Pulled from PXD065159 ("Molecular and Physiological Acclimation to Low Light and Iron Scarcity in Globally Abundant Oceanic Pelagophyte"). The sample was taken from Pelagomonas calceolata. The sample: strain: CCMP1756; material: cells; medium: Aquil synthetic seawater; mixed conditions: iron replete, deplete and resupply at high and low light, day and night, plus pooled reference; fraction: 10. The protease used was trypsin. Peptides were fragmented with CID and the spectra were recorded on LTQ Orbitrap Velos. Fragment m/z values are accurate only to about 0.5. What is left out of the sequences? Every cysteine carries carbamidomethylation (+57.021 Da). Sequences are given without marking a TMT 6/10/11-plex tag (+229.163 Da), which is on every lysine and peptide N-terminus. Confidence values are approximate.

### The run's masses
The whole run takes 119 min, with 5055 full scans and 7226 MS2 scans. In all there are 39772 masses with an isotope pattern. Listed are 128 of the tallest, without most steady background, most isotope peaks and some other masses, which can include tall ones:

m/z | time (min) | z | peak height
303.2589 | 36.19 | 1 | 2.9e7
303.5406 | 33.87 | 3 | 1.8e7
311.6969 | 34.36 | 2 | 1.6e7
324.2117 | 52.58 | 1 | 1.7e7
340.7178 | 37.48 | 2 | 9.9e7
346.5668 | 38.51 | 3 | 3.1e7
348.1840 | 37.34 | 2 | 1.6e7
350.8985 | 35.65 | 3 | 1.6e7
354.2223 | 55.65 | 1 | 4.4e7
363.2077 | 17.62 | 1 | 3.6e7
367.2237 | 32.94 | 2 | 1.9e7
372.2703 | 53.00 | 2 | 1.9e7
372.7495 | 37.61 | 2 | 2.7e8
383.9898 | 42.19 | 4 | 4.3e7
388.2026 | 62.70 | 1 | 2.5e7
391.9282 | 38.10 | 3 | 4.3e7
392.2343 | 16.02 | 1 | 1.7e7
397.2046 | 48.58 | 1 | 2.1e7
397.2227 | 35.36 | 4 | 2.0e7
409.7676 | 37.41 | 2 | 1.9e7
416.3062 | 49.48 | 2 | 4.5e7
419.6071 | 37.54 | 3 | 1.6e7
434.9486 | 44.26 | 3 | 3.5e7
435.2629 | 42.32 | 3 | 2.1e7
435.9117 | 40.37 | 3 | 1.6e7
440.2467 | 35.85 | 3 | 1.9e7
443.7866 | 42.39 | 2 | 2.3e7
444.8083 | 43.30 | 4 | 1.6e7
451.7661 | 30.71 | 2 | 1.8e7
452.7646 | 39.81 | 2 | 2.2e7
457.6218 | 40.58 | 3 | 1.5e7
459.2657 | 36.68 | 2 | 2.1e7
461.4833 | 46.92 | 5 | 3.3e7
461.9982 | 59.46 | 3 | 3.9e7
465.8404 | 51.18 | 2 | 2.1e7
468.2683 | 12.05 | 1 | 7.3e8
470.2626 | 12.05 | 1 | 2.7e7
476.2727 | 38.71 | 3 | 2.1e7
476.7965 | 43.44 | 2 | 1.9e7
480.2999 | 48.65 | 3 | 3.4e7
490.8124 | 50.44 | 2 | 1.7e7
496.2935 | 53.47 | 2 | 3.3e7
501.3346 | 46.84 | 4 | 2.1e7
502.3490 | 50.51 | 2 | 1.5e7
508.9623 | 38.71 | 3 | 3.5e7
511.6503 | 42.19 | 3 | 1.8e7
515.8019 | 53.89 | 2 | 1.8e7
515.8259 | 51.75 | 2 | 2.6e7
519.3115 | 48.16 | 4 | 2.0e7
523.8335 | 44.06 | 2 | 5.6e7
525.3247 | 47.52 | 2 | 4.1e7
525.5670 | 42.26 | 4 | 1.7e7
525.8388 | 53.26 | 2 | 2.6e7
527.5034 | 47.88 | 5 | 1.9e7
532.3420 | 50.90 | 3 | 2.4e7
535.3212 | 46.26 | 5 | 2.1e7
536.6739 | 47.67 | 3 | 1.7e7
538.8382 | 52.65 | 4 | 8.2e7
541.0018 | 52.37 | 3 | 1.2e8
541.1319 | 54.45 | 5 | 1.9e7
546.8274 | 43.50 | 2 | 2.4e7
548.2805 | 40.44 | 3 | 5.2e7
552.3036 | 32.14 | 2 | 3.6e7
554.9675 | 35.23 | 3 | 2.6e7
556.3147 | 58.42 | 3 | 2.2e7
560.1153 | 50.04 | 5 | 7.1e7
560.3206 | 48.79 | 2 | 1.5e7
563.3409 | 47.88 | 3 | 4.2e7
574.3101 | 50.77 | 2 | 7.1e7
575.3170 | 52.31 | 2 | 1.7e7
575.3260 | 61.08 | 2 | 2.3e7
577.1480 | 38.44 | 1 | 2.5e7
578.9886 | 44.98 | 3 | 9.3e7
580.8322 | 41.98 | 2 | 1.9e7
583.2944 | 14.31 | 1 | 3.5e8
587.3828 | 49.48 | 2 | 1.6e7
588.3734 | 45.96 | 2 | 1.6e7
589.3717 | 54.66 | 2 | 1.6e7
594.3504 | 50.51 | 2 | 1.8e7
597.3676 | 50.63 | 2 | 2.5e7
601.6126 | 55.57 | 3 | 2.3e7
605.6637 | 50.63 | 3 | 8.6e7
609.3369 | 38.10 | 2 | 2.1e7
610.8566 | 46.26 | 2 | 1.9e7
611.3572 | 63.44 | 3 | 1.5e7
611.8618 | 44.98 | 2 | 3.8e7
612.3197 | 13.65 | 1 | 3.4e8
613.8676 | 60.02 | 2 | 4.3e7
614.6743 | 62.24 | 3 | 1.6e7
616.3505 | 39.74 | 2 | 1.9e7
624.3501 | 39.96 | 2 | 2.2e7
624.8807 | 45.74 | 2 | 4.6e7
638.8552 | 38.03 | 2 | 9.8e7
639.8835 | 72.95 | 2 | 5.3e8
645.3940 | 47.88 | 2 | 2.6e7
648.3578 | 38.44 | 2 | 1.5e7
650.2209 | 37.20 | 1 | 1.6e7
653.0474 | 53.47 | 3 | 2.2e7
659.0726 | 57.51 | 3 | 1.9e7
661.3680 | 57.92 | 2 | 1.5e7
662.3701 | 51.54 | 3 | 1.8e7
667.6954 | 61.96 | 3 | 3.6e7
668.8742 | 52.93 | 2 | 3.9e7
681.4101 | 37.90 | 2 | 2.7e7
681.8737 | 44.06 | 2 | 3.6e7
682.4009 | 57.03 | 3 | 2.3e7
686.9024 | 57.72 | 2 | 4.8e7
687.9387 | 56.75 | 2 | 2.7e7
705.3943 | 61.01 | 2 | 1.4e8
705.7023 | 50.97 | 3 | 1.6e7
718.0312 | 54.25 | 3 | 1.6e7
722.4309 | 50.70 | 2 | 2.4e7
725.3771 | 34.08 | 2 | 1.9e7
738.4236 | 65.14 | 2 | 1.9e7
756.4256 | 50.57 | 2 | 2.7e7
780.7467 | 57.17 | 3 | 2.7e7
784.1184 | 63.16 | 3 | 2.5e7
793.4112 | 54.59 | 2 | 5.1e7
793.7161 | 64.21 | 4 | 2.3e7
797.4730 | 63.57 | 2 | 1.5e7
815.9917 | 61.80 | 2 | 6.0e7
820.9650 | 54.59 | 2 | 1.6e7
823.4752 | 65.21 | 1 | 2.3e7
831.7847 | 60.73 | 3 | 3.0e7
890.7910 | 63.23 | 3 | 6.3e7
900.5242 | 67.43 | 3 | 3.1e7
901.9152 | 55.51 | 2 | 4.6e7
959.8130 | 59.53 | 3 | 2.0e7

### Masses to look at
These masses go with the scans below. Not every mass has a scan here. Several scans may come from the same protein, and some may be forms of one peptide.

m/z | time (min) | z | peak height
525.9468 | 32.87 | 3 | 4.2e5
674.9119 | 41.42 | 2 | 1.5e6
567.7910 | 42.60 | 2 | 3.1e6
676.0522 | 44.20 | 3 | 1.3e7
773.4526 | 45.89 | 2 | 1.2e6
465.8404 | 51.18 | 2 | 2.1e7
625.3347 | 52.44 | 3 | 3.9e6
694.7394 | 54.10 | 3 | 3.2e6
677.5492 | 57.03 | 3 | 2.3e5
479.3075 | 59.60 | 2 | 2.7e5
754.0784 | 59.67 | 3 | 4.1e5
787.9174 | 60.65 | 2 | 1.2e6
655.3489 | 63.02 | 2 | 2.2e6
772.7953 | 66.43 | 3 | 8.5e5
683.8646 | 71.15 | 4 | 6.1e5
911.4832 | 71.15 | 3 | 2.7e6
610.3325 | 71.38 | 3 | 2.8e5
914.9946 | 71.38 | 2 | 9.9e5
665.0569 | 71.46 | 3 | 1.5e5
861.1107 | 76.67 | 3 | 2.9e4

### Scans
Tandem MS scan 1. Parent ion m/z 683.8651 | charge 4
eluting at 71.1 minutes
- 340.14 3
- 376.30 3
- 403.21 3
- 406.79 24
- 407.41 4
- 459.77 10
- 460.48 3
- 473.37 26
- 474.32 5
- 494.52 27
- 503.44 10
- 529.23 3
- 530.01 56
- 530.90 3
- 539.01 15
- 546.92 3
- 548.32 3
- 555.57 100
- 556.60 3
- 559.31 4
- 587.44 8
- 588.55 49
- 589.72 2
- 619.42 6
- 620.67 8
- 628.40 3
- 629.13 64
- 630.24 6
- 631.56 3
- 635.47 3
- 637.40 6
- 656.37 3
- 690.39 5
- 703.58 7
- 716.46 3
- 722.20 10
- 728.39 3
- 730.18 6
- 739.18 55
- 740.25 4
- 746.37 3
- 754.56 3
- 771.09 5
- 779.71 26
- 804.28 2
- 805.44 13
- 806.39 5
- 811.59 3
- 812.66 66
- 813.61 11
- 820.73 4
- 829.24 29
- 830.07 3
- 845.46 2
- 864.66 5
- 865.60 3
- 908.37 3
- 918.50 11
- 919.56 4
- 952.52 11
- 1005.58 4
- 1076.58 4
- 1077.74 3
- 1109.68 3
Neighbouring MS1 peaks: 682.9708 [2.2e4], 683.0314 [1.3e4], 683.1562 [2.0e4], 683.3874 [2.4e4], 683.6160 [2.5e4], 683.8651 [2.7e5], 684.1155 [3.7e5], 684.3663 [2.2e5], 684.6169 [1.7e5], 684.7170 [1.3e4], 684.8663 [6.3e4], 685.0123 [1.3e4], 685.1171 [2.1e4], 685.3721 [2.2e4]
Ions assigned: 376.30 y1 +K; 473.37 y2 +P; 587.44 y3 +N; 406.79 y6 2+ +PGA; 1109.68 y9 +PSL; 555.57 y9 2+; 629.13 y10 2+ +F; 722.20 y12 2+ +DA; 779.71 y13 2+ +D; 829.24 y14 2+ +V; 864.66 y15 2+ +A; 548.32 b3 +GFN; 619.42 b4 +A; 690.39 b5 +A; 805.44 b6 +D; 918.50 b7 +L; 459.77 b7 2+; 1005.58 b8 +S; 503.44 b8 2+; 1076.58 b9 +A; 539.01 b9 2+; 588.55 b10 2+ +V; 739.18 b13 2+ +DDA; 812.66 b14 2+ or y6; 474.32 y2 isotope; 806.39 b6 isotope; 919.56 b7 isotope; 1077.74 b9 isotope
Possible identities:
1. GFNAADLSAVDDAFPSLPGANPK, secure
Source protein: Uncharacterized protein (PCAL00307_LOCUS15769, A0A7S4EAK5)

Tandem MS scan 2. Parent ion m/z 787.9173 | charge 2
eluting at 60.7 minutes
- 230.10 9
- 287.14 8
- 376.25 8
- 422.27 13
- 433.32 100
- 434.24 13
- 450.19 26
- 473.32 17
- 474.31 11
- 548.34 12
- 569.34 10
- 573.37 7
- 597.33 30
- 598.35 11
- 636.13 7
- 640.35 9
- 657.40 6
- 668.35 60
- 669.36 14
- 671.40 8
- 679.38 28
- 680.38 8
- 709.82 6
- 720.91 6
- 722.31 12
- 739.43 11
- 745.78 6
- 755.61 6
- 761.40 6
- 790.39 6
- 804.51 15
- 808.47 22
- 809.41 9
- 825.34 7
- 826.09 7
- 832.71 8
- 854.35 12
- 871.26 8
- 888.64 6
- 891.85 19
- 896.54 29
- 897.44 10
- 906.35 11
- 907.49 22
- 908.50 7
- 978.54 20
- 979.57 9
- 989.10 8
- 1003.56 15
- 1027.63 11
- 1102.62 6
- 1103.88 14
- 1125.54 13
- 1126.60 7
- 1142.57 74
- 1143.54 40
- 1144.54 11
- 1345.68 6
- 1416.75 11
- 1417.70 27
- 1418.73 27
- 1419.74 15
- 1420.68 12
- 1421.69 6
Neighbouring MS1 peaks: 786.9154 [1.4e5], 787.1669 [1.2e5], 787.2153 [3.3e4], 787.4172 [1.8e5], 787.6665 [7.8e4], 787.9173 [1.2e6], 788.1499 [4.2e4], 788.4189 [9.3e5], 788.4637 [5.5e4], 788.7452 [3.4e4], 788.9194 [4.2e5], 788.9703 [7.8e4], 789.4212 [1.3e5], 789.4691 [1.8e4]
Ions assigned: 376.25 y1 +K; 433.32 y2 +G; 548.34 y3 +D; 679.38 y4 +M; 808.47 y5 +E; 907.49 y6 +V; 978.54 y7 +A; 1125.54 y8 +F; 287.14 b1 +G; 450.19 b2 +Y; 597.33 b3 +F; 668.35 b4 +A; 896.54 b6 +VE; 1027.63 b7 +M; 1142.57 b8 +D; 790.39 y5-H2O; 422.27 a2; 569.34 a3; 640.35 a4; 739.43 a5; 434.24 y2 isotope; 598.35 b3 isotope; 669.36 b4 isotope; 680.38 y4 isotope; 809.41 y5 isotope; 897.44 b6 isotope; 908.50 y6 isotope; 979.57 y7 isotope; 1126.60 y8 isotope; 1143.54 b8 isotope
Possible identities:
1. GYFAVEMDGK, secure
Source protein: Myb-like domain-containing protein (PCAL00307_LOCUS5840, A0A7S4E4X3)

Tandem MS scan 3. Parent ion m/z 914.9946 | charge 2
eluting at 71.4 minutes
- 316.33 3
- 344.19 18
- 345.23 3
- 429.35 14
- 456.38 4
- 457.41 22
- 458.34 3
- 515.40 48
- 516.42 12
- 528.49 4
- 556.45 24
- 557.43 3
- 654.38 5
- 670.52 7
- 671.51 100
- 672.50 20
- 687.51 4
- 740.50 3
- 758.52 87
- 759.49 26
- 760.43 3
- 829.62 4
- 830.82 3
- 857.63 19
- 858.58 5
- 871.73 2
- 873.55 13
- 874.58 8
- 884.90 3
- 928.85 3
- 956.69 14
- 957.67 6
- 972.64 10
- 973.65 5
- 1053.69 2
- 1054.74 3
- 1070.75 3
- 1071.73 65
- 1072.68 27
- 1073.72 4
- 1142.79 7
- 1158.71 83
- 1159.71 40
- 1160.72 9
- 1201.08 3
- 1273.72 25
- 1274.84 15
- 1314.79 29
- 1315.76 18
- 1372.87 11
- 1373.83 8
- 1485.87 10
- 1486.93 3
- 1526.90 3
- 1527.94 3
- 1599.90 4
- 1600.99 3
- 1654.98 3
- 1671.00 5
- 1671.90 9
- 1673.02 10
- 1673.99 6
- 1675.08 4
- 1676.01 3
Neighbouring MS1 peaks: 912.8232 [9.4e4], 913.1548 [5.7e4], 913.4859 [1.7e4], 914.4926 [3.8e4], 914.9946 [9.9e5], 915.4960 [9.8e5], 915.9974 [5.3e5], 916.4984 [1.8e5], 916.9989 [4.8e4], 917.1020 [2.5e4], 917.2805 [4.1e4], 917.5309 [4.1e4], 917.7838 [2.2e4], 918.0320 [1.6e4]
Ions assigned: 515.40 y5; 687.51 y7 +GD; 758.52 y8 +A; 873.55 y9 +D; 972.64 y10 +V; 1158.71 y11 +W; 1273.72 y12 +D; 1372.87 y13 +V; 1485.87 y14 +L; 457.41 b2 +NL; 556.45 b3 +V; 671.51 b4 +D; 857.63 b5 +W; 956.69 b6 +V; 1071.73 b7 +D; 1142.79 b8 +A; 1314.79 b10 +GD; 1526.90 b12 +IV; 1654.98 b14 +GA; 670.52 y7-NH3; 740.50 y8-H2O; 654.38 b4-NH3; 1053.69 b7-H2O; 1054.74 b7-NH3; 316.33 a1; 429.35 a2; 528.49 a3; 829.62 a5; 344.19 b1 or y7 2+; 458.34 b2 isotope; 516.42 y5 isotope; 557.43 b3 isotope; 672.50 b4 isotope; 759.49 y8 isotope; 858.58 b5 isotope; 874.58 y9 isotope; 957.67 b6 isotope; 973.65 y10 isotope; 1072.68 b7 isotope; 1159.71 y11 isotope; 1274.84 y12 isotope; 1315.76 b10 isotope; 1373.83 y13 isotope; 1486.93 y14 isotope; 1527.94 b12 isotope
Possible identities:
1. NLVDWVDAGDIVGAR, secure
Source protein: Lysine--tRNA ligase (PECAL_2P01390, A0A8J2SBB3)

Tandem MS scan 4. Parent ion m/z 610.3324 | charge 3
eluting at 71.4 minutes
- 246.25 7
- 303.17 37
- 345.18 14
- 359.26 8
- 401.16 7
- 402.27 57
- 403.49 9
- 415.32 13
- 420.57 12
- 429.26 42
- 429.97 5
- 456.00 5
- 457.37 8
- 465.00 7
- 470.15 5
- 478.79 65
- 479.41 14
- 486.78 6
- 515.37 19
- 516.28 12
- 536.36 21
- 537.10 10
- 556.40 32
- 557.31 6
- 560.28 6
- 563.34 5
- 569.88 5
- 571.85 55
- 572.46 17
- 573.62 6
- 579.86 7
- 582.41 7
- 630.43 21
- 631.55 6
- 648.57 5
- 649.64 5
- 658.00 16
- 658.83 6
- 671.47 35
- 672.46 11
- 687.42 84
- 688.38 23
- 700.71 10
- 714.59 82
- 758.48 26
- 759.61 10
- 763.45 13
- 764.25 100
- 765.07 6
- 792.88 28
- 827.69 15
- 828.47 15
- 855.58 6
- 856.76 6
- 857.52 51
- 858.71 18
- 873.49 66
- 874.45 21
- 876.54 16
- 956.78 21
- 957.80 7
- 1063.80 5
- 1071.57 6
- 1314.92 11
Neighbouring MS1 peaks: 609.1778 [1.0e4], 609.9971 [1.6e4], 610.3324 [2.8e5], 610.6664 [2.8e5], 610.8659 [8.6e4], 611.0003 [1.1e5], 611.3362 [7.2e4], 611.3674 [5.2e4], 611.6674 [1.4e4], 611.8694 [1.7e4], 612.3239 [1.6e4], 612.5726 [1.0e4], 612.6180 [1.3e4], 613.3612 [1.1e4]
The same neutral mass as scan 3, in a different charge state and at about the same time. The peaks in common include that scan's b3, b4, b5, b7, y5, y7, y8 and y9.
Ions assigned: 246.25 y2 +AR; 303.17 y3 +G; 402.27 y4 +V; 515.37 y5 +I; 630.43 y6 +D; 687.42 y7 +G; 758.48 y8 +A; 873.49 y9 +D; 486.78 y10 2+ +V; 579.86 y11 2+ +W; 457.37 b2 +NL; 556.40 b3 +V; 671.47 b4 +D; 857.52 b5 +W; 1071.57 b7 +VD; 536.36 b7 2+; 571.85 b8 2+ +A; 658.00 b10 2+ +GD; 714.59 b11 2+ +I; 764.25 b12 2+ +V; 792.88 b13 2+ +G; 429.26 a2; 557.31 b3 isotope; 631.55 y6 isotope; 672.46 b4 isotope; 688.38 y7 isotope; 759.61 y8 isotope; 858.71 b5 isotope; 874.45 y9 isotope
Possible identities:
1. NLVDWVDAGDIVGAR, secure
Source protein: Lysine--tRNA ligase (PECAL_2P01390, A0A8J2SBB3)

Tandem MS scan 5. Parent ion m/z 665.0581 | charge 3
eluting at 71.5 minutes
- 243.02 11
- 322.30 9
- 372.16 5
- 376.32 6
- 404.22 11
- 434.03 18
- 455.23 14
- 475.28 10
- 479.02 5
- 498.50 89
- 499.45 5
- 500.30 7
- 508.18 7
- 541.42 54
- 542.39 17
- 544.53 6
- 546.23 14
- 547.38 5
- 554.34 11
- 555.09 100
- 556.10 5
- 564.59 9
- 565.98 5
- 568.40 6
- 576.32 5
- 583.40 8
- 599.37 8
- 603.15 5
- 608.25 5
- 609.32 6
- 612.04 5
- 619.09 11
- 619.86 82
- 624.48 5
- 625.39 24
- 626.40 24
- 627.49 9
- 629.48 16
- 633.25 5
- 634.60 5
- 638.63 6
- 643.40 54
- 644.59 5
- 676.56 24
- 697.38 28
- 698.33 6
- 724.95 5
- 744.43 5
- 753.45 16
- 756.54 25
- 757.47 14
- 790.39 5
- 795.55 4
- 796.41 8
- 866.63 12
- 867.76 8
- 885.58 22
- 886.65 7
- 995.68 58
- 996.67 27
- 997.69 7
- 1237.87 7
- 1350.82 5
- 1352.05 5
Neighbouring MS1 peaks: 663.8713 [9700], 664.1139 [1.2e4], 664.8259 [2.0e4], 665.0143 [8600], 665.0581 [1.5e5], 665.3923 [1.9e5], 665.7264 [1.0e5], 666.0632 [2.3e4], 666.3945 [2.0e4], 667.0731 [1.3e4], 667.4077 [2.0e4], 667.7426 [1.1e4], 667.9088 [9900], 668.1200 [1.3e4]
Ions assigned: 404.22 y3 +TQR; 475.28 y4 +A; 546.23 y5 +A; 643.40 y6 +P; 322.30 y6 2+; 756.54 y7 +I; 885.58 y8 +E; 564.59 y10 2+ +EL; 541.42 b3 +VLV; 638.63 b4 +P; 753.45 b5 +D; 866.63 b6 +L; 995.68 b7 +E; 498.50 b7 2+; 555.09 b8 2+ +L; 1237.87 b9 +E; 619.86 b9 2+; 1350.82 b10 +I; 795.55 b13 2+ +PAA; 625.39 y6-H2O; 626.40 y6-NH3; 612.04 y11-H2O 2+; 542.39 b3 isotope; 547.38 y5 isotope; 627.49 y6-NH3 isotope; 644.59 y6 isotope; 757.47 y7 isotope; 886.65 y8 isotope; 996.67 b7 isotope
Possible identities:
1. VLVPDLELEIPAATQR, secure
Source protein: Zinc finger ZPR1-type domain-containing protein (PECAL_3P03180, A0A8J2SEB5)

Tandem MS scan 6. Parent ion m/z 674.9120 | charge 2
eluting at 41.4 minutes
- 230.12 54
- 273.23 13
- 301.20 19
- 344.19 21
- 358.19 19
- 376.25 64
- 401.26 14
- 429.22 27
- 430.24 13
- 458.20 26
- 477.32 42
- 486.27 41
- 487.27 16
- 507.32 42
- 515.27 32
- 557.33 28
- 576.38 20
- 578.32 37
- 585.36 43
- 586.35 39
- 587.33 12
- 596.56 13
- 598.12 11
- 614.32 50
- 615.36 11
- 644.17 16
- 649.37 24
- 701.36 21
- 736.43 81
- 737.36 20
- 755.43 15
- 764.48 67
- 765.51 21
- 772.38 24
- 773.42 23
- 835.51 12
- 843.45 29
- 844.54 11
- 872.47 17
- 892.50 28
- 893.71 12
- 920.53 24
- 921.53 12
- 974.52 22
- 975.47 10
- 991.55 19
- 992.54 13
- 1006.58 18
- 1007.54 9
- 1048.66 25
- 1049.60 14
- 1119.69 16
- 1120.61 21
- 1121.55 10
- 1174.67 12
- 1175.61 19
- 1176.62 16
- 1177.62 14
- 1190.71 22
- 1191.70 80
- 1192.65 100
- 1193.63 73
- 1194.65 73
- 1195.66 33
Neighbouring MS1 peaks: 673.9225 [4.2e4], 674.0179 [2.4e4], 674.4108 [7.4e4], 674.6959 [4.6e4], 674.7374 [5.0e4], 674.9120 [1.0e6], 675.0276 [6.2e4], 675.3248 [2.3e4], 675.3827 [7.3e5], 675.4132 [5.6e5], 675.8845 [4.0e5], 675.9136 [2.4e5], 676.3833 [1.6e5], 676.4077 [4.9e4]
Ions assigned: 376.25 y1 +K; 477.32 y2 +T; 576.38 y3 +V; 764.48 y5 +ST; 920.53 y7 +GV; 991.55 y8 +A; 1048.66 y9 +G; 301.20 b1 +A; 358.19 b2 +G; 429.22 b3 +A; 486.27 b4 +G; 585.36 b5 +V; 872.47 b8 +STV; 974.52 y8-NH3; 755.43 b7-H2O; 273.23 a1; 401.26 a3; 458.20 a4; 557.33 a5; 487.27 b4 isotope; 765.51 y5 isotope; 921.53 y7 isotope; 975.47 y8-NH3 isotope; 992.54 y8 isotope; 1049.60 y9 isotope
Possible identities:
1. AGAGVSTVTK, secure
Source protein: Coronin (PECAL_1P07210, A0A8J2S457)

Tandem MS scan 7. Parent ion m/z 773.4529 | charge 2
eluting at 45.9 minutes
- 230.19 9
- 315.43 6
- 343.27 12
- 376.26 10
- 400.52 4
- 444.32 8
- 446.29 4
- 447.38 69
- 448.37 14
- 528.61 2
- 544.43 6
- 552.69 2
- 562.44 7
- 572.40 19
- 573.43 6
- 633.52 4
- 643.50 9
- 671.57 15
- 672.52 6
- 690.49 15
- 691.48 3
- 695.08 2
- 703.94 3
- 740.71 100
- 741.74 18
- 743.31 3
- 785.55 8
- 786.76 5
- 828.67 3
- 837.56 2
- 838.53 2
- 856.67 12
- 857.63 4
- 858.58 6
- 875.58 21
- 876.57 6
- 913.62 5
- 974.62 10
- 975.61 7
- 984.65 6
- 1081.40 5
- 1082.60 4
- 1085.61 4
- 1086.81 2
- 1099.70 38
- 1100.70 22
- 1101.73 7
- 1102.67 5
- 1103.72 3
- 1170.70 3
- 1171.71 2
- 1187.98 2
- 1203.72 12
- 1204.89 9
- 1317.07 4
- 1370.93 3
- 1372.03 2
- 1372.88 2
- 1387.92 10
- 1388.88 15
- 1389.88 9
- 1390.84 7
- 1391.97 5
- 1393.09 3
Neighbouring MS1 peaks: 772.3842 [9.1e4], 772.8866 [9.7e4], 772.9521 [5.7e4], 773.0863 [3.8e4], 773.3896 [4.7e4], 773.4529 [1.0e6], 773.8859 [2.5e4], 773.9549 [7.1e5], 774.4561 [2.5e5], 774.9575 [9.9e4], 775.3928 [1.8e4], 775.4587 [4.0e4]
Ions assigned: 376.26 y1 +K; 447.38 y2 +A; 562.44 y3 +D; 633.52 y4 +A; 690.49 y5 +G; 875.58 y7 +NA; 974.62 y8 +V; 1203.72 y10 +TQ; 343.27 b1 +L; 444.32 b2 +T; 572.40 b3 +Q; 671.57 b4 +V; 785.55 b5 +N; 856.67 b6 +A; 913.62 b7 +G; 984.65 b8 +A; 1099.70 b9 +D; 1170.70 b10 +A; 858.58 y7-NH3; 1085.61 y9-NH3; 838.53 b6-H2O; 315.43 a1; 643.50 a4; 828.67 a6; 448.37 y2 isotope; 573.43 b3 isotope; 691.48 y5 isotope; 876.57 y7 isotope; 975.61 y8 isotope; 1100.70 b9 isotope; 1171.71 b10 isotope; 1204.89 y10 isotope
Possible identities:
1. LTQVNAGADAK, secure
Source protein: Tetratricopeptide repeat protein 5 OB fold domain-containing protein (PCAL00307_LOCUS18724, A0A7S4A4E1)

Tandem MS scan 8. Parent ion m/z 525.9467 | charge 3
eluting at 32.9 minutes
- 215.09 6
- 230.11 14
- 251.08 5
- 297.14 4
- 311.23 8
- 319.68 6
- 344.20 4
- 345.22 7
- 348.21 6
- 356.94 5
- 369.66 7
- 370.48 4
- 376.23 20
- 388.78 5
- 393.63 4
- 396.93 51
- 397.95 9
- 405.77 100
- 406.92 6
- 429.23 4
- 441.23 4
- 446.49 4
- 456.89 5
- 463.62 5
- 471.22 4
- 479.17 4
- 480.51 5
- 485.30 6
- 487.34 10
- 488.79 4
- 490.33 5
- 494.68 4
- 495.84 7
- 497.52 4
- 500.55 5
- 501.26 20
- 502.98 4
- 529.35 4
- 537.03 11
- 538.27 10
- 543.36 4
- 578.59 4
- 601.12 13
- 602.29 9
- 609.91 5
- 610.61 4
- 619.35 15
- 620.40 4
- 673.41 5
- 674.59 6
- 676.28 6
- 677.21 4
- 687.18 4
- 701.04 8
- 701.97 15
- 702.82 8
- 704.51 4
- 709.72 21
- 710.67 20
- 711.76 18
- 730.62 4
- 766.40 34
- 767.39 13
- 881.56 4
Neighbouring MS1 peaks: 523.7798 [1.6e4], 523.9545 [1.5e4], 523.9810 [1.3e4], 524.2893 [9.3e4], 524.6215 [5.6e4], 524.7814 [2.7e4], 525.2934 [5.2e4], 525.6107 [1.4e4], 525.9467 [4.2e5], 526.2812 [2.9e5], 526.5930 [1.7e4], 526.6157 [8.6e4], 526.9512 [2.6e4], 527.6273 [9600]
Ions assigned: 376.23 y1 +K; 619.35 y3 +NE; 766.40 y4 +F; 881.56 y5 +D; 441.23 y5 2+; 501.26 b2 +RD; 348.21 b4 2+ +HG; 405.77 b5 2+ +D; 601.12 b8 2+ +FNE; 487.34 y2-H2O; 396.93 b5-H2O 2+; 767.39 y4 isotope
Possible identities:
1. RDHGDFNEK, secure
Source protein: Uncharacterized protein (PCAL00307_LOCUS15769, A0A7S4EAK5)

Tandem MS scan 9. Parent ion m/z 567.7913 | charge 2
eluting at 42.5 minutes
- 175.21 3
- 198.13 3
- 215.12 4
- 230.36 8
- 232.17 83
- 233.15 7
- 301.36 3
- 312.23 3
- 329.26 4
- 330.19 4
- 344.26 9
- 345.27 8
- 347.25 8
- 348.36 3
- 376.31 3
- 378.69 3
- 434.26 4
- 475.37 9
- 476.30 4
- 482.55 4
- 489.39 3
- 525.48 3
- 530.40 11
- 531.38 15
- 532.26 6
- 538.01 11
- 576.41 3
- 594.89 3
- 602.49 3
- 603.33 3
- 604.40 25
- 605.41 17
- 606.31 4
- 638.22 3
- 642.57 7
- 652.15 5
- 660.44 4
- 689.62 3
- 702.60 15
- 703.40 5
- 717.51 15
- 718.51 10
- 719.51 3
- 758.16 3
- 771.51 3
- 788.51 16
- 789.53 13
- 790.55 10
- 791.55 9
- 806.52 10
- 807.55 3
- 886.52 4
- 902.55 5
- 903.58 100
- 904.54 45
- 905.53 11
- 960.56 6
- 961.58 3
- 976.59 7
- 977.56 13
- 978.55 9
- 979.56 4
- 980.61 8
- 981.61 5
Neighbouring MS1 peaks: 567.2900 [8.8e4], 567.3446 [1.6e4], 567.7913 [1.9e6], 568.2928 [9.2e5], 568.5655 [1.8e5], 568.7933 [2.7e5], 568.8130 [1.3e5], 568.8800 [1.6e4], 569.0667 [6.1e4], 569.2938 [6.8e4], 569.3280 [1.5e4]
Ions assigned: 175.21 y1 +R; 232.17 y2 +G; 530.40 y5 +LAN; 790.55 y7 +ME; 345.27 b1 +D; 605.41 b3 +ME; 718.51 b4 +L; 789.53 b5 +A; 903.58 b6 +N; 960.56 b7 +G; 329.26 y3-NH3; 771.51 b5-H2O; 886.52 b6-NH3; 606.31 b3 isotope; 719.51 b4 isotope; 904.54 b6 isotope; 961.58 b7 isotope
Possible identities:
1. DMELANGR, secure
Source protein: Uncharacterized protein (PECAL_3P20540, A0A8J2SSN6)

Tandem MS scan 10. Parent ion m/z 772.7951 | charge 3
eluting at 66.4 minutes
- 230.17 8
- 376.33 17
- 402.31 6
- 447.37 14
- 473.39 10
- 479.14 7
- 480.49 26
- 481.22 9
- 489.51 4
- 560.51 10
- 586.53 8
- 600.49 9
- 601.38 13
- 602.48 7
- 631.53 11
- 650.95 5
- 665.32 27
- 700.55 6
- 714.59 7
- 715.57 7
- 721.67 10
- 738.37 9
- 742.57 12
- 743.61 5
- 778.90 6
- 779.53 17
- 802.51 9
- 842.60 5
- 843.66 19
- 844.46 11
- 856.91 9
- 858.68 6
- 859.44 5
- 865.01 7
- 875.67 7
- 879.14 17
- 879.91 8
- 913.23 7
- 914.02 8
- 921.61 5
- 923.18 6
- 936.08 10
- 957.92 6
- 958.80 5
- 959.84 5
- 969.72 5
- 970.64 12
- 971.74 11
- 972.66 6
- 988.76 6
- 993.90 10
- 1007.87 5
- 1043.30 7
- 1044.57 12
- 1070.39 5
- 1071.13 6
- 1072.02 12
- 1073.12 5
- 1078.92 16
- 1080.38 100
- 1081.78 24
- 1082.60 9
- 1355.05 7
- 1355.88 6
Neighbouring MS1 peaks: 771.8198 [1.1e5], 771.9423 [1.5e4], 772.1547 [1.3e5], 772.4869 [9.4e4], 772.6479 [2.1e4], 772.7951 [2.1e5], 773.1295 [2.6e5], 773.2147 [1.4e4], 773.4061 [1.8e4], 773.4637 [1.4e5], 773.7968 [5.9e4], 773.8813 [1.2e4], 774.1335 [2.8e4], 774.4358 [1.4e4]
Ions assigned: 376.33 y1 +K; 447.37 y2 +A; 560.51 y3 +L; 631.53 y4 +A; 875.67 y6 +DE; 988.76 y7 +L; 738.37 y9 2+ +KE; 993.90 y14 2+; 402.31 b2 +TA; 473.39 b3 +A; 601.38 b4 +Q; 714.59 b5 +L; 842.60 b6 +Q; 600.49 b7 2+ +K; 665.32 b8 2+ +E; 721.67 b9 2+ +L; 843.66 b11 2+ +DE; 879.14 b12 2+ +A; 742.57 y5-H2O; 970.64 y7-H2O
Possible identities:
1. TAAQLQKELDEALAK, secure
Source protein: Coronin (PECAL_1P07210, A0A8J2S457)

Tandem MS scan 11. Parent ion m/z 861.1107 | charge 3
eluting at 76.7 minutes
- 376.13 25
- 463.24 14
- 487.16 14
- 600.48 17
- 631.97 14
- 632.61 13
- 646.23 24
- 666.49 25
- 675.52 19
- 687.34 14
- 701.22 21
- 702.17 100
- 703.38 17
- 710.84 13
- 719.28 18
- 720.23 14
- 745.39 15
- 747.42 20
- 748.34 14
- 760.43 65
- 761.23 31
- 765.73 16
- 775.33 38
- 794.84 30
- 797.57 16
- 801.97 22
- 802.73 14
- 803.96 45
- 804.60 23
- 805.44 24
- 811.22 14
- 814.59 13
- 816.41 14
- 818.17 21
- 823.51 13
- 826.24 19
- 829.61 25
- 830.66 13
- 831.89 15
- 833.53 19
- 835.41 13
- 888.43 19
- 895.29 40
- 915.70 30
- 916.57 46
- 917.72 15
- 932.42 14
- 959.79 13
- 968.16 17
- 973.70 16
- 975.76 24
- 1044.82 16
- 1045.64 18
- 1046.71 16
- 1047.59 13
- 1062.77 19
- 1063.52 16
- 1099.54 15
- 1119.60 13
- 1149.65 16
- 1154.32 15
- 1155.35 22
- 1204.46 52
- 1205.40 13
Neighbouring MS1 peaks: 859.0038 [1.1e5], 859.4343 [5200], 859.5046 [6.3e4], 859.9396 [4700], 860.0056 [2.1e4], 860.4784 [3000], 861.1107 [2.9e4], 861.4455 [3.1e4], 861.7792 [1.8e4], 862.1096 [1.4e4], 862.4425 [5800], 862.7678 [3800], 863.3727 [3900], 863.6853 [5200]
Ions assigned: 646.23 y6; 775.33 y7 +E; 888.43 y8 +I; 1062.77 y10 +SS; 687.34 b4; 915.70 b6 +LD; 1149.65 b8 +SF; 760.43 b12 2+; 803.96 b13 2+ +S; 1204.46 b21 2+; 702.17 b11-H2O 2+; 895.29 b15-H2O 2+; 1045.64 y10-NH3 or b18-H2O 2+
Possible identities:
1. QITDLDSFLSAVSSIEDGEAVR, probable
Source protein: PDZ-like domain-containing protein (PECAL_4P04270, A0A8J2SRN5)

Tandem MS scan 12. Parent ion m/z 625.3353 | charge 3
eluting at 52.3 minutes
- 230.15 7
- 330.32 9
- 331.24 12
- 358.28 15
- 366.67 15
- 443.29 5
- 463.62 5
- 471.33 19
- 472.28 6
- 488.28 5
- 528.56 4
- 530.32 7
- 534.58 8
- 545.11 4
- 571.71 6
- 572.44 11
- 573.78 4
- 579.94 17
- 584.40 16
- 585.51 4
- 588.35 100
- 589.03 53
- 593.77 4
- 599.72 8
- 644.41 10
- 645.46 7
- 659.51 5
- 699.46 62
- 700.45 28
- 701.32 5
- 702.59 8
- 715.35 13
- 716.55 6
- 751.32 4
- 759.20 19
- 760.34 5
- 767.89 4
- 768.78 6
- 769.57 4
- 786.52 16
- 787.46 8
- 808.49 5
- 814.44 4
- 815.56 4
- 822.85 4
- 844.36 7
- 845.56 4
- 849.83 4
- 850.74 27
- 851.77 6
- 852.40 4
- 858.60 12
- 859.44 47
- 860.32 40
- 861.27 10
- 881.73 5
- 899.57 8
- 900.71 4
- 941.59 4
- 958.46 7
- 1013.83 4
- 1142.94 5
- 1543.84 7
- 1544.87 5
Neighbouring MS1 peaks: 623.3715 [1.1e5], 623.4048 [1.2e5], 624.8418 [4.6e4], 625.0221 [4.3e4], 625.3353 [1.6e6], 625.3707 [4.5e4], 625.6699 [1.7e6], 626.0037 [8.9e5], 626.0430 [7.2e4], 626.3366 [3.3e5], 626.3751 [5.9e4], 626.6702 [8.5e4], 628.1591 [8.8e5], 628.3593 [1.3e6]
Ions assigned: 331.24 y2 +RR; 366.67 y6 2+; 488.28 y8 2+ +NE; 588.35 y10 2+ +SL; 702.59 y12 2+ +LD; 759.20 y13 2+ +I; 358.28 b1 +Q; 471.33 b2 +I; 584.40 b3 +L; 699.46 b4 +D; 786.52 b5 +S; 899.57 b6 +L; 1543.84 b12; 850.74 b13 2+ +R; 530.32 y4-NH3; 644.41 y5-NH3; 715.35 y6-NH3; 958.46 y8-NH3; 330.32 a1; 472.28 b2 isotope; 585.51 b3 isotope; 700.45 b4 isotope; 716.55 y6-NH3 isotope; 787.46 b5 isotope; 900.71 b6 isotope; 1544.87 b12 isotope
Possible identities:
1. QILDSLNEANSERR, secure
Source protein: Uncharacterized protein (PCAL00307_LOCUS15769, A0A7S4EAK5)

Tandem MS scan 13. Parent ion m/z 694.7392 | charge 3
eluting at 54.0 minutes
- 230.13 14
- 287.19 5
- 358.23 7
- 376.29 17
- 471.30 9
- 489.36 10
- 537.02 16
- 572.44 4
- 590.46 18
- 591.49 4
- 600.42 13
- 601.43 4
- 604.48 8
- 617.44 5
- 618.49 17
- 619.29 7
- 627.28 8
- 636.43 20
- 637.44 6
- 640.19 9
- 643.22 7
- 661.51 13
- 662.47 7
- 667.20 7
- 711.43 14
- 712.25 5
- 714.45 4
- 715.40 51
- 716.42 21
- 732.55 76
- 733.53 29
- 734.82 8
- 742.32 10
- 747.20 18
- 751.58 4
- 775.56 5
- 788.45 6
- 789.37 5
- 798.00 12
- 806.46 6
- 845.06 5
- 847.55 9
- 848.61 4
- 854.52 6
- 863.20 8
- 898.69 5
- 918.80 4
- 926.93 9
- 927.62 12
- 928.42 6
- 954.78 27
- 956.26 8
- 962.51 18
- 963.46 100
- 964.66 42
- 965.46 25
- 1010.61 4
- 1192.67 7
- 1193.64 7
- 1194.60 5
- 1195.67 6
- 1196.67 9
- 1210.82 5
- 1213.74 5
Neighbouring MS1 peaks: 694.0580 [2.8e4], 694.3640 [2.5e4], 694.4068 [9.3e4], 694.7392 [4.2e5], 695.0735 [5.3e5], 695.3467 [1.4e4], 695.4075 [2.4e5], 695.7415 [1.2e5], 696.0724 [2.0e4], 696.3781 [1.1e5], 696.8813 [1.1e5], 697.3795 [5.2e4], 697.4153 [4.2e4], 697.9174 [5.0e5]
Ions assigned: 376.29 y1 +K; 489.36 y2 +L; 590.46 y3 +T; 661.51 y4 +A; 732.55 y5 +A; 847.55 y6 +D; 1010.61 y7 +Y; 742.32 y9 2+ +DK; 806.46 y10 2+ +E; 863.20 y11 2+ +L; 898.69 y12 2+ +A; 287.19 b1 +G; 358.23 b2 +A; 471.30 b3 +L; 600.42 b4 +E; 715.40 b5 +D; 537.02 b6 2+ +K; 618.49 b7 2+ +Y; 711.43 b9 2+ +DA; 747.20 b10 2+ +A; 714.45 y5-H2O; 788.45 b11-H2O 2+; 845.06 b12-H2O 2+; 591.49 y3 isotope; 601.43 b4 isotope; 662.47 y4 isotope; 716.42 b5 isotope; 733.53 y5 isotope; 848.61 y6 isotope
Possible identities:
1. GALEDKYDAATLK, secure
Source protein: Uncharacterized protein (PECAL_3P20540, A0A8J2SSN6)

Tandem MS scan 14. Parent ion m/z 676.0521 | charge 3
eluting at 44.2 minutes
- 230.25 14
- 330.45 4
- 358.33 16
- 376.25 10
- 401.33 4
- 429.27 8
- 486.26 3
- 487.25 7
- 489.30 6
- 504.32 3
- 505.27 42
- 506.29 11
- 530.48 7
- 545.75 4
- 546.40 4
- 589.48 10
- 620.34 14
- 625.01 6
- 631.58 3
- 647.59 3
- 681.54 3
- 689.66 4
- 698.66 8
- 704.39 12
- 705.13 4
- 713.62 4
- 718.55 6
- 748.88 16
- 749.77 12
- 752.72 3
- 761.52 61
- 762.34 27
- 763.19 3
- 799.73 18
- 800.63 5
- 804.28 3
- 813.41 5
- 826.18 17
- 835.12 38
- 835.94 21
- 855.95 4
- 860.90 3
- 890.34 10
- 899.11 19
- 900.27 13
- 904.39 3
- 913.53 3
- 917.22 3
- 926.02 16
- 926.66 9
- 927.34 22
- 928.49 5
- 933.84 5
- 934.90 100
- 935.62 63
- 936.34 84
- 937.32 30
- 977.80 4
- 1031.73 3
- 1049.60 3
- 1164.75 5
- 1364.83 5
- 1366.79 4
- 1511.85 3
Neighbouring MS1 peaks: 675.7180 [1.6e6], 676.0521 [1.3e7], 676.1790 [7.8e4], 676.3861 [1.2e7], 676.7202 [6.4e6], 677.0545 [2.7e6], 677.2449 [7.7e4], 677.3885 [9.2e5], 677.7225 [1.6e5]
Ions assigned: 376.25 y1 +K; 505.27 y2 +E; 620.34 y3 +D; 489.30 y4 2+ +K; 545.75 y5 2+ +L; 589.48 y6 2+ +S; 698.66 y8 2+ +SM; 748.88 y9 2+ +T; 799.73 y10 2+ +T; 835.12 y11 2+ +A; 429.27 b2 +QA; 936.34 b7; 1049.60 b8 +L; 704.39 b9 2+ +K; 761.52 b10 2+ +D; 487.25 y2-H2O; 401.33 a2; 358.33 b1 or y1-H2O; 826.18 b11 2+ or y11-H2O 2+; 506.29 y2 isotope; 937.32 b7 isotope
Possible identities:
1. QATTSMSLKDEK, secure
Source protein: Uncharacterized protein (PCAL00307_LOCUS15769, A0A7S4EAK5)

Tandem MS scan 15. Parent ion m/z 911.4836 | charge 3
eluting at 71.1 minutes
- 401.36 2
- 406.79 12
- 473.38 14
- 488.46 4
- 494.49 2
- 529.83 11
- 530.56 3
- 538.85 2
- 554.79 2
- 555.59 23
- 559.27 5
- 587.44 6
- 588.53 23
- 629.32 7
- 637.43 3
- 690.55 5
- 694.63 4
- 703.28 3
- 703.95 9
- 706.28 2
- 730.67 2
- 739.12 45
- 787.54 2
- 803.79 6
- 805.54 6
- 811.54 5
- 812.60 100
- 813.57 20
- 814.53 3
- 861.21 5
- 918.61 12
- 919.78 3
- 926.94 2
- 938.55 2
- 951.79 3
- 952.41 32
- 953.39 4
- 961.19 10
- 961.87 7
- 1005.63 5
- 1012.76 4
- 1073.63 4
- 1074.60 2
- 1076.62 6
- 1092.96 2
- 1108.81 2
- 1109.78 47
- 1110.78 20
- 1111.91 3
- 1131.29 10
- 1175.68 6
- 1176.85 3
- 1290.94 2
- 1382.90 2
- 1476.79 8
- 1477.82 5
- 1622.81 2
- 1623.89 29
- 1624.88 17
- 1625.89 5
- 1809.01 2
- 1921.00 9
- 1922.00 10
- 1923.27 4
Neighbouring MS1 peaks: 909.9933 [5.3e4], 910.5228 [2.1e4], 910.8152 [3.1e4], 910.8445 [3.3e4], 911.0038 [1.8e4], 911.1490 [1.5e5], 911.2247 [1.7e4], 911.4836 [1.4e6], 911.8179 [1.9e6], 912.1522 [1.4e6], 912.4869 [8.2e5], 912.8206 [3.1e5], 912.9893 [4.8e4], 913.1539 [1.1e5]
The same neutral mass as scan 1, at another charge and at about the same time. Recurring here: scan 1's b9, b10 2+, b13 2+, y2, y3, y6 2+, y9 and y9 2+.
Ions assigned: 473.38 y2 +PK; 587.44 y3 +N; 406.79 y6 2+ +PGA; 1012.76 y8 +SL; 1109.78 y9 +P; 555.59 y9 2+; 690.55 b5; 805.54 b6 +D; 918.61 b7 +L; 1005.63 b8 +S; 1076.62 b9 +A; 1175.68 b10 +V; 588.53 b10 2+; 1476.79 b13 +DDA; 739.12 b13 2+; 1623.89 b14 +F; 861.21 b15 2+ +P; 1921.00 b17 +SL; 961.19 b17 2+; 1073.63 b20 2+ +PGA; 787.54 b6-H2O; 694.63 b12-H2O 2+; 952.41 b17-H2O 2+; 812.60 y6 or b14 2+; 919.78 b7 isotope; 1110.78 y9 isotope; 1176.85 b10 isotope; 1477.82 b13 isotope; 1624.88 b14 isotope; 1922.00 b17 isotope
Possible identities:
1. GFNAADLSAVDDAFPSLPGANPK, secure
Source protein: Uncharacterized protein (PCAL00307_LOCUS15769, A0A7S4EAK5)

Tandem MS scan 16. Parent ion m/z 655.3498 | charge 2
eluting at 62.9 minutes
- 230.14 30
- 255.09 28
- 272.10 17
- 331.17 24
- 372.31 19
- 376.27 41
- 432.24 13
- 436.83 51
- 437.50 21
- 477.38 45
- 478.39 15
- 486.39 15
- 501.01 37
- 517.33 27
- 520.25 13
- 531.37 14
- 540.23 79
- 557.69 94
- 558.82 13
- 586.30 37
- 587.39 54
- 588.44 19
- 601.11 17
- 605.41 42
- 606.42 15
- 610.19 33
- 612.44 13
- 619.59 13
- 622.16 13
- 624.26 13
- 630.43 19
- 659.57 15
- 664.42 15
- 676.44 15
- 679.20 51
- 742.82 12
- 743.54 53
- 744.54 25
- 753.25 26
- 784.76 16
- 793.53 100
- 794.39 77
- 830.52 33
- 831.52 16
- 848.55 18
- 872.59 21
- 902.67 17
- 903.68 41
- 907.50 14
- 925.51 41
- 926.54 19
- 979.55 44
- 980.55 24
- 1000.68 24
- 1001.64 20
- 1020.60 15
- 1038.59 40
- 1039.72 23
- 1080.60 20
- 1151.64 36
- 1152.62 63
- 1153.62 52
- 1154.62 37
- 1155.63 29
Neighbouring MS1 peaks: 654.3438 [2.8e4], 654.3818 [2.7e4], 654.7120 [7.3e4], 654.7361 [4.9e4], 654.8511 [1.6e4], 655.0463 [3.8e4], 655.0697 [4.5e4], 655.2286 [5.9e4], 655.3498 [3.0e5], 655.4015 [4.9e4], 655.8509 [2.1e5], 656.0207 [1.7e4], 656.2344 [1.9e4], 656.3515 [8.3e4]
Ions assigned: 272.10 y2 +PR; 486.39 y4 +TL; 793.53 y6 +FC; 979.55 y7 +W; 331.17 b1 +T; 517.33 b2 +W; 664.42 b3 +F; 925.51 b5 +CT; 1038.59 b6 +L; 907.50 b5-H2O; 1020.60 b6-H2O; 926.54 b5 isotope; 980.55 y7 isotope; 1039.72 b6 isotope
Possible identities:
1. TWFCTLPR, probable
Source protein: Uncharacterized protein (PCAL00307_LOCUS15769, A0A7S4EAK5)

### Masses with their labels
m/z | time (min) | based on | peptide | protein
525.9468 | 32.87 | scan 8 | RDHGDFNEK | Uncharacterized protein (A0A7S4EAK5)
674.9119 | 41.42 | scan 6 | AGAGVSTVTK | Coronin (A0A8J2S457)
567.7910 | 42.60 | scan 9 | DMELANGR | Uncharacterized protein (A0A8J2SSN6)
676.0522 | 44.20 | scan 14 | QATTSMSLKDEK | Uncharacterized protein (A0A7S4EAK5)
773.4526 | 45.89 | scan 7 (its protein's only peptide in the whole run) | LTQVNAGADAK | Tetratricopeptide repeat protein 5 OB fold domain-containing protein (A0A7S4A4E1) (rests on one peptide)
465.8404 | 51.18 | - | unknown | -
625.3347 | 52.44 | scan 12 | QILDSLNEANSERR | Uncharacterized protein (A0A7S4EAK5)
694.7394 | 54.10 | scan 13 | GALEDKYDAATLK | Uncharacterized protein (A0A8J2SSN6)
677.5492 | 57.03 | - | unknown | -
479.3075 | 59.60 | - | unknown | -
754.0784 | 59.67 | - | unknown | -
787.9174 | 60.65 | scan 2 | GYFAVEMDGK | Myb-like domain-containing protein (A0A7S4E4X3)
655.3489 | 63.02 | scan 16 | TWFCTLPR | Uncharacterized protein (A0A7S4EAK5)
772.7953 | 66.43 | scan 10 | TAAQLQKELDEALAK | Coronin (A0A8J2S457)
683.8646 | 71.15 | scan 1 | GFNAADLSAVDDAFPSLPGANPK | Uncharacterized protein (A0A7S4EAK5)
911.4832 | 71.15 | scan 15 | GFNAADLSAVDDAFPSLPGANPK | Uncharacterized protein (A0A7S4EAK5)
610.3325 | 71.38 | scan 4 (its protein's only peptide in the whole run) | NLVDWVDAGDIVGAR | Lysine--tRNA ligase (A0A8J2SBB3) (rests on one peptide)
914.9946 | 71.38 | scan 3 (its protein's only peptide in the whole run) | NLVDWVDAGDIVGAR | Lysine--tRNA ligase (A0A8J2SBB3) (rests on one peptide)
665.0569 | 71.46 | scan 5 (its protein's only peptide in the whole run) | VLVPDLELEIPAATQR | Zinc finger ZPR1-type domain-containing protein (A0A8J2SEB5) (rests on one peptide)
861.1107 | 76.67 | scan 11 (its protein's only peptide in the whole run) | QITDLDSFLSAVSSIEDGEAVR | PDZ-like domain-containing protein (A0A8J2SRN5) (rests on one peptide)

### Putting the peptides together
- Scans 1, 8, 12, 14, 15 and 16: 5 peptides of Uncharacterized protein (PCAL00307_LOCUS15769, A0A7S4EAK5). These scans cover residues 159-170, 229-242, 444-451, 473-481 and 498-520 of its 533 residues.
- Scans 6 and 10: 2 peptides of Coronin (PECAL_1P07210, A0A8J2S457). These scans cover residues 399-408 and 415-429 of its 445 residues.
- Scans 9 and 13: 2 peptides of Uncharacterized protein (PECAL_3P20540, A0A8J2SSN6). These scans cover residues 254-266 and 270-277 of its 317 residues.